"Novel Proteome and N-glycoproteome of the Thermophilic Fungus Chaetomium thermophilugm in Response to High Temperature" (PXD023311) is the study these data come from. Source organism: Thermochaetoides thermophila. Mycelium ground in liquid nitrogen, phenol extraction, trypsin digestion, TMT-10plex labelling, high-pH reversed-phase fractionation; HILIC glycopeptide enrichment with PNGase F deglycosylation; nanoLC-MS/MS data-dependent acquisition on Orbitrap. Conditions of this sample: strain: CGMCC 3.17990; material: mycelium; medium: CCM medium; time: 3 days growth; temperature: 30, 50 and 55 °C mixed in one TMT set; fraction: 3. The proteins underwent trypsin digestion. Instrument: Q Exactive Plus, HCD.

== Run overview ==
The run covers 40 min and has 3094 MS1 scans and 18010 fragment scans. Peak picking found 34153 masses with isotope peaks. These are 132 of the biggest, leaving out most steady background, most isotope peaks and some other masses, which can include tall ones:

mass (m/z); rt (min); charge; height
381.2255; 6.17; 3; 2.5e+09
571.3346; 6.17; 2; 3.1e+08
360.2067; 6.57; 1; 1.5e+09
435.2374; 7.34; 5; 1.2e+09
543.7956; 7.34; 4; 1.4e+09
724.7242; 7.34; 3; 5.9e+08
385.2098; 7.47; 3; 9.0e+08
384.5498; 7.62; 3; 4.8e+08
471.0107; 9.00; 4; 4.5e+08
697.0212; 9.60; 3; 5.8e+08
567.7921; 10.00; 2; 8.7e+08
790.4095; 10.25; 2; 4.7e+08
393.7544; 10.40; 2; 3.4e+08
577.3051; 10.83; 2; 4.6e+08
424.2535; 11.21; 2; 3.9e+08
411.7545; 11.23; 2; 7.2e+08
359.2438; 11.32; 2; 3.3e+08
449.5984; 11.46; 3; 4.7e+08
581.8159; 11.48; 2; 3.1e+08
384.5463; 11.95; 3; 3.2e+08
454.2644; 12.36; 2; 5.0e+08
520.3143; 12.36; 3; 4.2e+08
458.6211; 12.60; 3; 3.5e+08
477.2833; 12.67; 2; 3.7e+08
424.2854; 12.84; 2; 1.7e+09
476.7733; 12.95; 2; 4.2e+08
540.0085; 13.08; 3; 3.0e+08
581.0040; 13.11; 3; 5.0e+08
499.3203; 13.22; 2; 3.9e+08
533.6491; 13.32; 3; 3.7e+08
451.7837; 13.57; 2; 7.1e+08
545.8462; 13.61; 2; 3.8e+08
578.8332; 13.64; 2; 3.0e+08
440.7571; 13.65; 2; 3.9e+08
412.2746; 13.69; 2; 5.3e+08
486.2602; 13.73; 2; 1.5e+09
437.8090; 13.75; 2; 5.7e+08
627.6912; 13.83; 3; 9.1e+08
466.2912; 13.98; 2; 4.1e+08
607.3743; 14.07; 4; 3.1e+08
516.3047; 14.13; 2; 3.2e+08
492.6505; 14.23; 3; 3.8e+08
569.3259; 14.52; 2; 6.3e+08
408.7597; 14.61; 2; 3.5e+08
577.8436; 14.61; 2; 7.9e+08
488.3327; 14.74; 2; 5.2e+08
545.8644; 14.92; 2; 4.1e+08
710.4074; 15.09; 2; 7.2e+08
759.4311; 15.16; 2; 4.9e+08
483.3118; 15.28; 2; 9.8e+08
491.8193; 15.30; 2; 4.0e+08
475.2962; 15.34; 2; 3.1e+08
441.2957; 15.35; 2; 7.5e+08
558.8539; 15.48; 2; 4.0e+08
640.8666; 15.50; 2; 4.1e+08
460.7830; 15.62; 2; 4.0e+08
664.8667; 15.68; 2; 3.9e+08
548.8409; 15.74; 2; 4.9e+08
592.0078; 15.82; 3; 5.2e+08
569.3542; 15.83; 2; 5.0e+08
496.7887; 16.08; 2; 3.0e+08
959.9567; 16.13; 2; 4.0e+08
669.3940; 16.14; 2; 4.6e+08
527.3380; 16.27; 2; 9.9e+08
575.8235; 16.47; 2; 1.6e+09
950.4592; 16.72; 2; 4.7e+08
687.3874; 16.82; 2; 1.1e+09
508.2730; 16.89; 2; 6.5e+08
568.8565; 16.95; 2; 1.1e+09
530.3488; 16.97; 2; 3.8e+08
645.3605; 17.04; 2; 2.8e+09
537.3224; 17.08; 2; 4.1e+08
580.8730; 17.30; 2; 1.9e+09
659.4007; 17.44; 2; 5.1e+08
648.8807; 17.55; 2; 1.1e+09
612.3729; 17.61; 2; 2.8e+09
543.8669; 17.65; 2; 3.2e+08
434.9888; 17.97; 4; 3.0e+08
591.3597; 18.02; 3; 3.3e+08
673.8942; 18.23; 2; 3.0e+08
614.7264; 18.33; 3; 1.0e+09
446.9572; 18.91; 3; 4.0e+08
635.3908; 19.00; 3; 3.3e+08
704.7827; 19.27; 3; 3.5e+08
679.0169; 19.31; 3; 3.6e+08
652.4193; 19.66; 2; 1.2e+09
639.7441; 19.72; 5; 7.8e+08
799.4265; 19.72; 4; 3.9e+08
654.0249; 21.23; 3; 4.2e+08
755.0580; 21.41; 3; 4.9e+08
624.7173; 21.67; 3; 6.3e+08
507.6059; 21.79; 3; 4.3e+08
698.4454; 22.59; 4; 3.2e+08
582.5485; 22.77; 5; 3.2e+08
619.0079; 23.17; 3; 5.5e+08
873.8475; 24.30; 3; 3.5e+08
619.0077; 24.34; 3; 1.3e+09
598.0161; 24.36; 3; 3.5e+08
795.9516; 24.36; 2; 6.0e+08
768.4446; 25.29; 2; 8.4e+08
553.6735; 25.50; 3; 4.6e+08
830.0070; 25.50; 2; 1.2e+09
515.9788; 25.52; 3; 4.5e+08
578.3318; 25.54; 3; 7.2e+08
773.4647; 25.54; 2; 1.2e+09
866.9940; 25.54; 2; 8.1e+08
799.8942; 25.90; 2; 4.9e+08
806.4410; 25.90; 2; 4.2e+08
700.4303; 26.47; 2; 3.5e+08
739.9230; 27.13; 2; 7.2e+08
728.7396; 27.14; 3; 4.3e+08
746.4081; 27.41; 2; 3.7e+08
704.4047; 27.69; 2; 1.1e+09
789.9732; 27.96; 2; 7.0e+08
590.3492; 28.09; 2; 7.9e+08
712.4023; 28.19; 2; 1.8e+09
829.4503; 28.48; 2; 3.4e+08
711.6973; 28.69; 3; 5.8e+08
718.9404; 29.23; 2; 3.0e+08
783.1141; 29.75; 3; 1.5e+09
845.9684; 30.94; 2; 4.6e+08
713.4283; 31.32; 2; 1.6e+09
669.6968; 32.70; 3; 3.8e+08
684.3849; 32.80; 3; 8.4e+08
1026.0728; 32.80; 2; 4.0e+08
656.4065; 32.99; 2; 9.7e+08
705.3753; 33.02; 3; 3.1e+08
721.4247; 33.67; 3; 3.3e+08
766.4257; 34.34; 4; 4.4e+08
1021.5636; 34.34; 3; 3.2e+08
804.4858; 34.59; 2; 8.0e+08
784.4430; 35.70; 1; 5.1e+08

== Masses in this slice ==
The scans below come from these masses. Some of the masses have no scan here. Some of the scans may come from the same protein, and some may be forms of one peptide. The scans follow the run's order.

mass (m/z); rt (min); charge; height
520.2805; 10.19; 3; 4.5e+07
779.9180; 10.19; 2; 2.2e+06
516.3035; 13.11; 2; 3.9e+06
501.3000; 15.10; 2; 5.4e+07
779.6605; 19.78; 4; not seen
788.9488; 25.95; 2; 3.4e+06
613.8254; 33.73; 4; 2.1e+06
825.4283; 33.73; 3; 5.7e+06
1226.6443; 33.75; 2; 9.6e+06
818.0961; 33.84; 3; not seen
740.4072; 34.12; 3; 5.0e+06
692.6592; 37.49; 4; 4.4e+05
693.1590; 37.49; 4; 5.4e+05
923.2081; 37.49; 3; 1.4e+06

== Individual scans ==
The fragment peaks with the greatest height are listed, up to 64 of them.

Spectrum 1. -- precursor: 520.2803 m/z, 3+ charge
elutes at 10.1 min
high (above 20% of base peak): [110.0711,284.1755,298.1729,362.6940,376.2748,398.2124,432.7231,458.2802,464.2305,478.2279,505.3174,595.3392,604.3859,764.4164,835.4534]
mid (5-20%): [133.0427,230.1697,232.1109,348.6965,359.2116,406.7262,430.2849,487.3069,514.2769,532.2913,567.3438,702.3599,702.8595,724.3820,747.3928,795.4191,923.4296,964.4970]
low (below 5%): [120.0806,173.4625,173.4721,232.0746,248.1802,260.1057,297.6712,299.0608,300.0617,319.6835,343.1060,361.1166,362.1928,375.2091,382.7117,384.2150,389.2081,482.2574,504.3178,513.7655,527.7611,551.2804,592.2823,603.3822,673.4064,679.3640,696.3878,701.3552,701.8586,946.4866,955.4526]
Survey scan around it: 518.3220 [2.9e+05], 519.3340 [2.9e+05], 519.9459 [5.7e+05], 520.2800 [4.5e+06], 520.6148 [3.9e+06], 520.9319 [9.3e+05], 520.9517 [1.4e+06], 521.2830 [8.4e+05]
Ion assignments: 376.2748 [y1]; 505.3174 [y2]; 604.3859 [y3]; 764.4164 [y4]; 382.7117 [y4^2]; 835.4534 [y5]; 964.4970 [y6]; 551.2804 [y7^2]; 359.2116 [b1]; 458.2802 [b2]; 595.3392 [b3]; 298.1729 [b3^2]; 724.3820 [b4]; 362.6940 [b4^2]; 795.4191 [b5]; 398.2124 [b5^2]; 955.4526 [b6]; 478.2279 [b6^2]; 527.7611 [b7^2]; 592.2823 [b8^2]; 487.3069 [y2-H2O]; 747.3928 [y4-NH3]; 946.4866 [y6-H2O]; 389.2081 [b5-H2O^2]; 430.2849 [a2]; 567.3438 [a3]; 696.3878 [a4]; 514.2769 [prec-H2O^3]; 232.0746 [internal AC(cam)]; 232.1109 [internal C(cam)V-CO]; 260.1057 [internal C(cam)V]; 343.1060 [internal EAC(cam)-H2O]; 361.1166 [internal EAC(cam)]; 110.0711 [immonium H]; 133.0427 [immonium C(cam)]; 230.1697 [cleaved tag]
Candidate: (tmt)-EVHEAC(cam)VEK(tmt), 0.99
From: Clathrin heavy chain (CTHT_0072960, G0SHQ1, Chaetomium thermophilum)

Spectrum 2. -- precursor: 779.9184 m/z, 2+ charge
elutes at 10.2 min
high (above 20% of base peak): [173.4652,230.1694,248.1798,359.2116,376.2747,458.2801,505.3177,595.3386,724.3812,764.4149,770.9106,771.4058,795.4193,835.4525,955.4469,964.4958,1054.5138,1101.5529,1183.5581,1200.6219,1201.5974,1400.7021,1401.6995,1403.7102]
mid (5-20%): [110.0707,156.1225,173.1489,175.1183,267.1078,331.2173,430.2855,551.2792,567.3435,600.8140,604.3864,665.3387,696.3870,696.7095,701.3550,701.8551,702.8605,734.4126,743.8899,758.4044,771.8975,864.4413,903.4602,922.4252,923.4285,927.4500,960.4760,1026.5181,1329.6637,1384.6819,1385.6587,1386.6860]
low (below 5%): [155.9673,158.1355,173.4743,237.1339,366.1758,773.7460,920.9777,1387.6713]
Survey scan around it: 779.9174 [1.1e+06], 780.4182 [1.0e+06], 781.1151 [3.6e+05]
The same neutral mass as scan 1, at another charge and at about the same time. The peaks in common include scan 1's b6, y1, y2, y3, y4, y5, y6 and y7^2.
Ion assignments: 376.2747 [y1]; 505.3177 [y2]; 604.3864 [y3]; 764.4149 [y4]; 835.4525 [y5]; 964.4958 [y6]; 1101.5529 [y7]; 551.2792 [y7^2]; 1200.6219 [y8]; 600.8140 [y8^2]; 359.2116 [b1]; 458.2801 [b2]; 595.3386 [b3]; 724.3812 [b4]; 795.4193 [b5]; 955.4469 [b6]; 1054.5138 [b7]; 1183.5581 [b8]; 331.2173 [a1]; 430.2855 [a2]; 567.3435 [a3]; 696.3870 [a4]; 927.4500 [a6]; 1026.5181 [a7]; 770.9106 [prec-H2O^2]; 771.4058 [prec-NH3^2]; 237.1339 [internal VH]; 267.1078 [internal HE]; 366.1758 [internal VHE]; 110.0707 [immonium H]; 230.1694 [cleaved tag]
Candidate: (tmt)-EVHEAC(cam)VEK(tmt), 0.99
From: Clathrin heavy chain (CTHT_0072960, G0SHQ1, Chaetomium thermophilum)

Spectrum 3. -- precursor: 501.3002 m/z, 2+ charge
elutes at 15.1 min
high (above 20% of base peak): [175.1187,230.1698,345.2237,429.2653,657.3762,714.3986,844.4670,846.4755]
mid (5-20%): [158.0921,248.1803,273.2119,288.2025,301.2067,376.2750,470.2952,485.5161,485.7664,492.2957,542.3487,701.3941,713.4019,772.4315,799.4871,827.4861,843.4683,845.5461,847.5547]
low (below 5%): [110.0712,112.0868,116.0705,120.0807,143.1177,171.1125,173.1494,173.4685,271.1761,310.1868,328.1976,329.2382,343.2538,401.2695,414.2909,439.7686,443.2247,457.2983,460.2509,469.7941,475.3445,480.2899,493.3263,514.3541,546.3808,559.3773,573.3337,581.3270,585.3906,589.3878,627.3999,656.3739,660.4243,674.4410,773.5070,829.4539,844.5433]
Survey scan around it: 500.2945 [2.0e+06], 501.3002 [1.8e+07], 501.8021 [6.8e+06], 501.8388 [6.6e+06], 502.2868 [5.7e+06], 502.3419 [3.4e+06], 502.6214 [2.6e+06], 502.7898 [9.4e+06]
Ion assignments: 175.1187 [y1]; 288.2025 [y2]; 345.2237 [y3]; 460.2509 [y4]; 573.3337 [y5]; 701.3941 [y6]; 301.2067 [b1]; 429.2653 [b2]; 542.3487 [b3]; 657.3762 [b4]; 714.3986 [b5]; 827.4861 [b6]; 158.0921 [y1-NH3]; 271.1761 [y2-NH3]; 328.1976 [y3-NH3]; 443.2247 [y4-NH3]; 273.2119 [a1]; 401.2695 [a2]; 514.3541 [a3]; 799.4871 [a6]; 492.2957 [prec-H2O^2]; 143.1177 [internal GL-CO]; 171.1125 [internal GL]; 112.0868 [immonium R-NH3]; 230.1698 [cleaved tag]
Candidate: (tmt)-AQLDGLR, 0.99
From: Clathrin heavy chain (CTHT_0072960, G0SHQ1, Chaetomium thermophilum)

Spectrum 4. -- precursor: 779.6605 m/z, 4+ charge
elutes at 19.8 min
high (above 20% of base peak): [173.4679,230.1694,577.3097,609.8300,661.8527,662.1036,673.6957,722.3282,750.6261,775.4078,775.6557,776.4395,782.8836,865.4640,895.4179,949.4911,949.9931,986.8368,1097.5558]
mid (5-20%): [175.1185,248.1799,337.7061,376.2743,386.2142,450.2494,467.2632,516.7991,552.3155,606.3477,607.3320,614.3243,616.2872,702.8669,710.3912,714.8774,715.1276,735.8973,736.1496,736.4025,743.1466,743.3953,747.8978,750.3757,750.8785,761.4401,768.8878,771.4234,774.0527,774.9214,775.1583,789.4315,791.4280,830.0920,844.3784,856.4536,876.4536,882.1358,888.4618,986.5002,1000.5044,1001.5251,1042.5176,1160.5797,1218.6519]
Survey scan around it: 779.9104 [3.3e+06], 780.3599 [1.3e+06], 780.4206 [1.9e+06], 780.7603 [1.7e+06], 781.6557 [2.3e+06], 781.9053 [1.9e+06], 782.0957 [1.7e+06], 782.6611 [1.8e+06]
Ion assignments: 856.4536 [y7]; 1000.5044 [y9]; 1097.5558 [y10]; 776.4395 [y12^2]; 949.4911 [y14^2]; 1042.5176 [y16^2]; 467.2632 [b4^2]; 516.7991 [b5^2]; 552.3155 [b6^2]; 1218.6519 [b7]; 609.8300 [b7^2]; 702.8669 [b8^2]; 782.8836 [b9^2]; 673.6957 [b11^3]; 882.1358 [b17^3]; 1001.5251 [b11-NH3^2]; 775.1583 [prec-H2O^4]; 775.4078 [prec-NH3^4]; 230.1694 [cleaved tag]; 775.6557 [prec-NH3^4+i]; 949.9931 [y14^2+i]
Candidate: (tmt)-K(tmt)C(cam)GEVADWC(cam)PK(tmt)PGSIRDPNLE, 0.99
From: 3-hydroxyanthranilate 3,4-dioxygenase (BNA1, G0SCC1, Chaetomium thermophilum)

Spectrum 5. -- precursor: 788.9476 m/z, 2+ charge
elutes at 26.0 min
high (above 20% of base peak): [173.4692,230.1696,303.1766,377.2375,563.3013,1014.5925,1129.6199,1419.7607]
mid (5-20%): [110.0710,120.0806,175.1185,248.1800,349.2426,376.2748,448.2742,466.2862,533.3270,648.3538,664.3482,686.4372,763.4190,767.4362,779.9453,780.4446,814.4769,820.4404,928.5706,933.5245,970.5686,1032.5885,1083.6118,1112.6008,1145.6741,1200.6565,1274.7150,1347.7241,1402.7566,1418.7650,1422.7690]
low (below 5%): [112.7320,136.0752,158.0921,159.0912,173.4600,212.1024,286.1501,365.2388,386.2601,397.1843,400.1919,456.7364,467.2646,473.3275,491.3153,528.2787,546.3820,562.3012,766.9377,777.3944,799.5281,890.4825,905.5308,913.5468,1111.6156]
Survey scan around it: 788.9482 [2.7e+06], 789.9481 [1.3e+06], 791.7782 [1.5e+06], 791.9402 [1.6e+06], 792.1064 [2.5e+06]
Ion assignments: 175.1185 [y1]; 303.1766 [y2]; 814.4769 [y7]; 913.5468 [y8]; 1014.5925 [y9]; 1129.6199 [y10]; 1200.6565 [y11]; 377.2375 [b1]; 448.2742 [b2]; 563.3013 [b3]; 664.3482 [b4]; 763.4190 [b5]; 820.4404 [b6]; 933.5245 [b7]; 1032.5885 [b8]; 1145.6741 [b9]; 1274.7150 [b10]; 158.0921 [y1-NH3]; 286.1501 [y2-NH3]; 528.2787 [y4-NH3]; 1111.6156 [y10-H2O]; 1112.6008 [y10-NH3]; 349.2426 [a1]; 905.5308 [a7]; 779.9453 [prec-H2O^2]; 120.0806 [immonium F]; 230.1696 [cleaved tag]; 780.4446 [prec-H2O^2+i]
Candidate: (tmt)-FAN(deam)TVGIVIEQR, 0.99
From: 3-hydroxyanthranilate 3,4-dioxygenase (BNA1, G0SCC1, Chaetomium thermophilum)

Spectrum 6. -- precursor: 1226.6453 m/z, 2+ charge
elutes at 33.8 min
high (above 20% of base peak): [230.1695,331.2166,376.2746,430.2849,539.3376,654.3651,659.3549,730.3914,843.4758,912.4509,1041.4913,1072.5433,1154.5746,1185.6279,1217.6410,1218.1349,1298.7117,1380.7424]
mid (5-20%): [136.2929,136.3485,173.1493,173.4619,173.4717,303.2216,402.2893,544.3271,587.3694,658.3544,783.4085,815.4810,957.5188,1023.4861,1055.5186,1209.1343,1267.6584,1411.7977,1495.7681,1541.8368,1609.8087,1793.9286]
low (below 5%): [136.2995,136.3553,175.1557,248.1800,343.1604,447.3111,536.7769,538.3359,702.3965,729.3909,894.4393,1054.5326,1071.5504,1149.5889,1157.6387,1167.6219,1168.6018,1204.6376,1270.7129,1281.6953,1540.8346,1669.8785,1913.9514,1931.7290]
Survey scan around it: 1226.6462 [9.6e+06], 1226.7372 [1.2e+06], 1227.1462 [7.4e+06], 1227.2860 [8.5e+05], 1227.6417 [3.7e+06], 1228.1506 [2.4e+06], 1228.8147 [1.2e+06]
Ion assignments: 376.2746 [y1]; 539.3376 [y2]; 654.3651 [y3]; 783.4085 [y4]; 912.4509 [y5]; 1041.4913 [y6]; 1154.5746 [y7]; 1267.6584 [y8]; 1380.7424 [y9]; 1495.7681 [y10]; 1609.8087 [y11]; 1793.9286 [y13]; 331.2166 [b1]; 430.2849 [b2]; 544.3271 [b3]; 659.3549 [b4]; 730.3914 [b5]; 843.4758 [b6]; 957.5188 [b7]; 1072.5433 [b8]; 1185.6279 [b9]; 1298.7117 [b10]; 1411.7977 [b11]; 1540.8346 [b12]; 1669.8785 [b13]; 1913.9514 [b15]; 894.4393 [y5-H2O]; 1023.4861 [y6-H2O]; 1054.5326 [b8-H2O]; 1055.5186 [b8-NH3]; 1167.6219 [b9-H2O]; 1168.6018 [b9-NH3]; 1281.6953 [b10-NH3]; 303.2216 [a1]; 402.2893 [a2]; 702.3965 [a5]; 815.4810 [a6]; 1157.6387 [a9]; 1270.7129 [a10]; 1217.6410 [prec-H2O^2]; 1218.1349 [prec-NH3^2]; 343.1604 [internal IND]; 230.1695 [cleaved tag]; 1541.8368 [b12+i]
Candidate: (tmt)-TVNDAINDLLIEEEDYK(tmt), 0.99
From: Clathrin heavy chain (CTHT_0072960, G0SHQ1, Chaetomium thermophilum)

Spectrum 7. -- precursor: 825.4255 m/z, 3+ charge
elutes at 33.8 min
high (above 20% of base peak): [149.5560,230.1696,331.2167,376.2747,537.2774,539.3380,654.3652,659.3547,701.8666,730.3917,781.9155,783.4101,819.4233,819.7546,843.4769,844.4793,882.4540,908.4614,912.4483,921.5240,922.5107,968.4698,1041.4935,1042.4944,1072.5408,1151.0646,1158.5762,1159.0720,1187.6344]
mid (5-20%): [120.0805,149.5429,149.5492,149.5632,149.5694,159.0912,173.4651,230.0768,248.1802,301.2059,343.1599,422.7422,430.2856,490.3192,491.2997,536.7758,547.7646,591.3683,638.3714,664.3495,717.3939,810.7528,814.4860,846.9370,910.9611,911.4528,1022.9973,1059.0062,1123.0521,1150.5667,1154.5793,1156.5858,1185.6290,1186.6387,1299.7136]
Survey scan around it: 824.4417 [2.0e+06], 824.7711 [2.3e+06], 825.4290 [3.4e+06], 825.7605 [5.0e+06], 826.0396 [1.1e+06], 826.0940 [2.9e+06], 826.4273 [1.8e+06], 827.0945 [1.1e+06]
Ion assignments: no ion series assigned
Candidate: unassigned

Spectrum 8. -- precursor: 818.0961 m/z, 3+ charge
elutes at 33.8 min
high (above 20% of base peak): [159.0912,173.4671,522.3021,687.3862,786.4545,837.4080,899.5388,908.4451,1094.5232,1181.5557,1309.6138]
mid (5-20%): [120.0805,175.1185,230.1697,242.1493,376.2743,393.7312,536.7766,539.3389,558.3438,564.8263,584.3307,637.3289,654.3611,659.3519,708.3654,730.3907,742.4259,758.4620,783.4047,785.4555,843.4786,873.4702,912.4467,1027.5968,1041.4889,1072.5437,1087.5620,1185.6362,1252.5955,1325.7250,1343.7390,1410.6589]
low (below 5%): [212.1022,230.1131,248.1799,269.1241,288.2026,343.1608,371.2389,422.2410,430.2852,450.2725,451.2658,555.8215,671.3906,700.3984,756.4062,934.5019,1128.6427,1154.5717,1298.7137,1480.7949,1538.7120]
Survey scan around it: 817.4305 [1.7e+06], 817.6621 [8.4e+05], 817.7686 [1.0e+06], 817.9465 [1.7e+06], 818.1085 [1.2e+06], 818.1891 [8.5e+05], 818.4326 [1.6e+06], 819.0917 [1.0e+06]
The same neutral mass as scan 6, at another charge and at about the same time. The peaks in common include that scan's b10, y1, y2, y3, y4, y5, y6 and y7.
Ion assignments: 376.2743 [y1]; 539.3389 [y2]; 654.3611 [y3]; 783.4047 [y4]; 912.4467 [y5]; 1041.4889 [y6]; 1154.5717 [y7]; 430.2852 [b2]; 659.3519 [b4]; 730.3907 [b5]; 843.4786 [b6]; 1072.5437 [b8]; 1185.6362 [b9]; 1298.7137 [b10]; 230.1697 [cleaved tag]
Candidate: (tmt)-TVNDAINDLLIEEEDYK(tmt), 0.99
From: Clathrin heavy chain (CTHT_0072960, G0SHQ1, Chaetomium thermophilum)

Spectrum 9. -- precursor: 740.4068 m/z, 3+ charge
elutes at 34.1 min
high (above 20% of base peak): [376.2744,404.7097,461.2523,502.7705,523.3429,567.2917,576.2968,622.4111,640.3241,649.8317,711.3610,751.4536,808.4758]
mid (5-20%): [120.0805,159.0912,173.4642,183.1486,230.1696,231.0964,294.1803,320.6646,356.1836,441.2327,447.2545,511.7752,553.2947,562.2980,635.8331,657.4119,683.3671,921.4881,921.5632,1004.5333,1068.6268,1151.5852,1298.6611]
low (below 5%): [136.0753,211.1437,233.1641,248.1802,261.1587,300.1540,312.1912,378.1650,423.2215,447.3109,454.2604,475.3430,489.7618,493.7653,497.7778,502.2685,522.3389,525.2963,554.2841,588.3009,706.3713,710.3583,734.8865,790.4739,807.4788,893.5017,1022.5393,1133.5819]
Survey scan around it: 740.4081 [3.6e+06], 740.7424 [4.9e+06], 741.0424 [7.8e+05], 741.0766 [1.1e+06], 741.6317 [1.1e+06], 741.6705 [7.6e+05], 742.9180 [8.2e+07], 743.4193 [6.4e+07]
Ion assignments: 376.2744 [y1]; 523.3429 [y2]; 622.4111 [y3]; 751.4536 [y4]; 808.4758 [y5]; 921.5632 [y6]; 1068.6268 [y7]; 454.2604 [b2]; 525.2963 [b3]; 640.3241 [b4]; 320.6646 [b4^2]; 711.3610 [b5]; 356.1836 [b5^2]; 404.7097 [b6^2]; 921.4881 [b7]; 461.2523 [b7^2]; 1022.5393 [b8]; 511.7752 [b8^2]; 1151.5852 [b9]; 576.2968 [b9^2]; 1298.6611 [b10]; 649.8317 [b10^2]; 706.3713 [b11^2]; 734.8865 [b12^2]; 1004.5333 [b8-H2O]; 502.7705 [b8-H2O^2]; 1133.5819 [b9-H2O]; 567.2917 [b9-H2O^2]; 683.3671 [a5]; 893.5017 [a7]; 183.1486 [internal PL-CO]; 211.1437 [internal PL]; 231.0964 [internal TE]; 233.1641 [internal FL-CO]; 261.1587 [internal FL]; 294.1803 [internal PLT-H2O]; 300.1540 [internal LGE]; 312.1912 [internal PLT]; 378.1650 [internal TEF]; 441.2327 [internal PLTE]; 588.3009 [internal PLTEF]; 120.0805 [immonium F]; 230.1696 [cleaved tag]
Candidate: (tmt)-SHADAPLTEFLGEVFK(tmt), 0.99
From: Rab proteins geranylgeranyltransferase (CTHT_0014290, G0S1P0, Chaetomium thermophilum)

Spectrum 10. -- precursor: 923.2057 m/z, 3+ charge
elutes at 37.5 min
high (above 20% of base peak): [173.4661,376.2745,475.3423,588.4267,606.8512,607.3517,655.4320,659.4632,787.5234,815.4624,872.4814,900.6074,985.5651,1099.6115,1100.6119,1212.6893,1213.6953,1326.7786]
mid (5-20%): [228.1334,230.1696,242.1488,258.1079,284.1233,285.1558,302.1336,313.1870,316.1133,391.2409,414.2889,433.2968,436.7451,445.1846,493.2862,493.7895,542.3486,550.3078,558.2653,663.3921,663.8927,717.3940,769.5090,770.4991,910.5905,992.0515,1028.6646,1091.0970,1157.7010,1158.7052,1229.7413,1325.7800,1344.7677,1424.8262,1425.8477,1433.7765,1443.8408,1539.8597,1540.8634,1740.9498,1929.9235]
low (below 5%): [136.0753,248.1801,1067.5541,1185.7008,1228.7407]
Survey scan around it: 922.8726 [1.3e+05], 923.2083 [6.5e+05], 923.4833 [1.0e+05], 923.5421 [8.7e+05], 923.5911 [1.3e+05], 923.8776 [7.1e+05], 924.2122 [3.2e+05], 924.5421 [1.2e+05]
Ion assignments: 376.2745 [y1]; 475.3423 [y2]; 588.4267 [y3]; 659.4632 [y4]; 787.5234 [y5]; 900.6074 [y6]; 1028.6646 [y7]; 1157.7010 [y8]; 1228.7407 [y9]; 414.2889 [b2]; 542.3486 [b3]; 655.4320 [b4]; 815.4624 [b5]; 872.4814 [b6]; 985.5651 [b7]; 1099.6115 [b8]; 1212.6893 [b9]; 1325.7800 [b10]; 1539.8597 [b12]; 770.4991 [y5-NH3]; 228.1334 [internal LN]; 242.1488 [internal QI]; 258.1079 [internal EQ]; 285.1558 [internal GLN]; 313.1870 [internal AQI]; 316.1133 [internal DAE]; 445.1846 [internal C(cam)GLN]; 230.1696 [cleaved tag]; 1100.6119 [b8+i]; 1158.7052 [y8+i]; 1213.6953 [b9+i]; 1229.7413 [y9+i]; 1326.7786 [b10+i]; 1540.8634 [b12+i]
Candidate: (tmt)-LAQIC(cam)GLNLIVDAEQLQALVK(tmt), 0.99
From: Clathrin heavy chain (CTHT_0072960, G0SHQ1, Chaetomium thermophilum)

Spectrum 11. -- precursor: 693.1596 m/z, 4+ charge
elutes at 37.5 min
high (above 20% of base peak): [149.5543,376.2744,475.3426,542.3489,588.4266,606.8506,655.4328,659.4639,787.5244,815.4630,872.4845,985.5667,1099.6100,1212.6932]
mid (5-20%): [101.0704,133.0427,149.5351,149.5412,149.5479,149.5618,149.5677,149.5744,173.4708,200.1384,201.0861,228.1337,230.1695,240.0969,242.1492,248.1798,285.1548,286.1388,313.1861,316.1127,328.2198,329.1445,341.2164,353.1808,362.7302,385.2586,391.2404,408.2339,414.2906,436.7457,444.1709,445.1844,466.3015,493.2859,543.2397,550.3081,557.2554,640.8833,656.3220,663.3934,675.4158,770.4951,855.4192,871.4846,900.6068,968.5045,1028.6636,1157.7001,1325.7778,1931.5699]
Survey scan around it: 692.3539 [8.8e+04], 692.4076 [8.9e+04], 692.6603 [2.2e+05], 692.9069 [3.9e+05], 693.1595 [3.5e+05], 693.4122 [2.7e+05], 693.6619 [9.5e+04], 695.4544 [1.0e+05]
Ion assignments: 376.2744 [y1]; 475.3426 [y2]; 588.4266 [y3]; 659.4639 [y4]; 787.5244 [y5]; 900.6068 [y6]; 1028.6636 [y7]; 1157.7001 [y8]; 414.2906 [b2]; 542.3489 [b3]; 655.4328 [b4]; 815.4630 [b5]; 872.4845 [b6]; 985.5667 [b7]; 1099.6100 [b8]; 1212.6932 [b9]; 1325.7778 [b10]; 770.4951 [y5-NH3]; 200.1384 [internal LN-CO]; 201.0861 [internal AE]; 228.1337 [internal LN]; 242.1492 [internal QI]; 285.1548 [internal GLN]; 286.1388 [internal VDA]; 313.1861 [internal AQI]; 316.1127 [internal DAE]; 329.1445 [internal AEQ]; 341.2164 [internal LNL]; 444.1709 [internal DAEQ]; 445.1844 [internal C(cam)GLN]; 101.0704 [immonium Q]; 133.0427 [immonium C(cam)]; 230.1695 [cleaved tag]
Candidate: (tmt)-LAQIC(cam)GLNLIVDAEQLQALVK(tmt) with an M+2 precursor, 0.99
From: Clathrin heavy chain (CTHT_0072960, G0SHQ1, Chaetomium thermophilum)

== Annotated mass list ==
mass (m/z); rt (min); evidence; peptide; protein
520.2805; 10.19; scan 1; (tmt)-EVHEAC(cam)VEK(tmt); Clathrin heavy chain (G0SHQ1)
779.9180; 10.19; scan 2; (tmt)-EVHEAC(cam)VEK(tmt); Clathrin heavy chain (G0SHQ1)
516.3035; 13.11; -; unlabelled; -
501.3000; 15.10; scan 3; (tmt)-AQLDGLR; Clathrin heavy chain (G0SHQ1)
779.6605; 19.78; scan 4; (tmt)-K(tmt)C(cam)GEVADWC(cam)PK(tmt)PGSIRDPNLE; BNA1
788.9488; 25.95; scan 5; (tmt)-FAN(deam)TVGIVIEQR; BNA1
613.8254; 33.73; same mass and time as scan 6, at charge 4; (tmt)-TVNDAINDLLIEEEDYK(tmt); Clathrin heavy chain (G0SHQ1)
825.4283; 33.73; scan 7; unlabelled; -
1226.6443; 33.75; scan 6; (tmt)-TVNDAINDLLIEEEDYK(tmt); Clathrin heavy chain (G0SHQ1)
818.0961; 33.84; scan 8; (tmt)-TVNDAINDLLIEEEDYK(tmt); Clathrin heavy chain (G0SHQ1)
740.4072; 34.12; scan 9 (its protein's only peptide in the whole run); (tmt)-SHADAPLTEFLGEVFK(tmt); Rab proteins geranylgeranyltransferase (G0S1P0) (rests on one peptide)
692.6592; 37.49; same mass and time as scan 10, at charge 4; (tmt)-LAQIC(cam)GLNLIVDAEQLQALVK(tmt); Clathrin heavy chain (G0SHQ1)
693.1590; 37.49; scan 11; (tmt)-LAQIC(cam)GLNLIVDAEQLQALVK(tmt) with an M+2 precursor; Clathrin heavy chain (G0SHQ1)
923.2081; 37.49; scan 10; (tmt)-LAQIC(cam)GLNLIVDAEQLQALVK(tmt); Clathrin heavy chain (G0SHQ1)

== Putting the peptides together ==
- Scans 1, 2, 3, 6, 8, 10 and 11: 4 peptides of Clathrin heavy chain (CTHT_0072960, G0SHQ1, Chaetomium thermophilum). These scans cover residues 1122-1128, 1263-1271, 1276-1296 and 1470-1486 of its 1682 residues.
- Scans 4 and 5: 2 peptides of 3-hydroxyanthranilate 3,4-dioxygenase (BNA1, G0SCC1, Chaetomium thermophilum). These scans cover residues 97-108 and 160-180 of its 180 residues.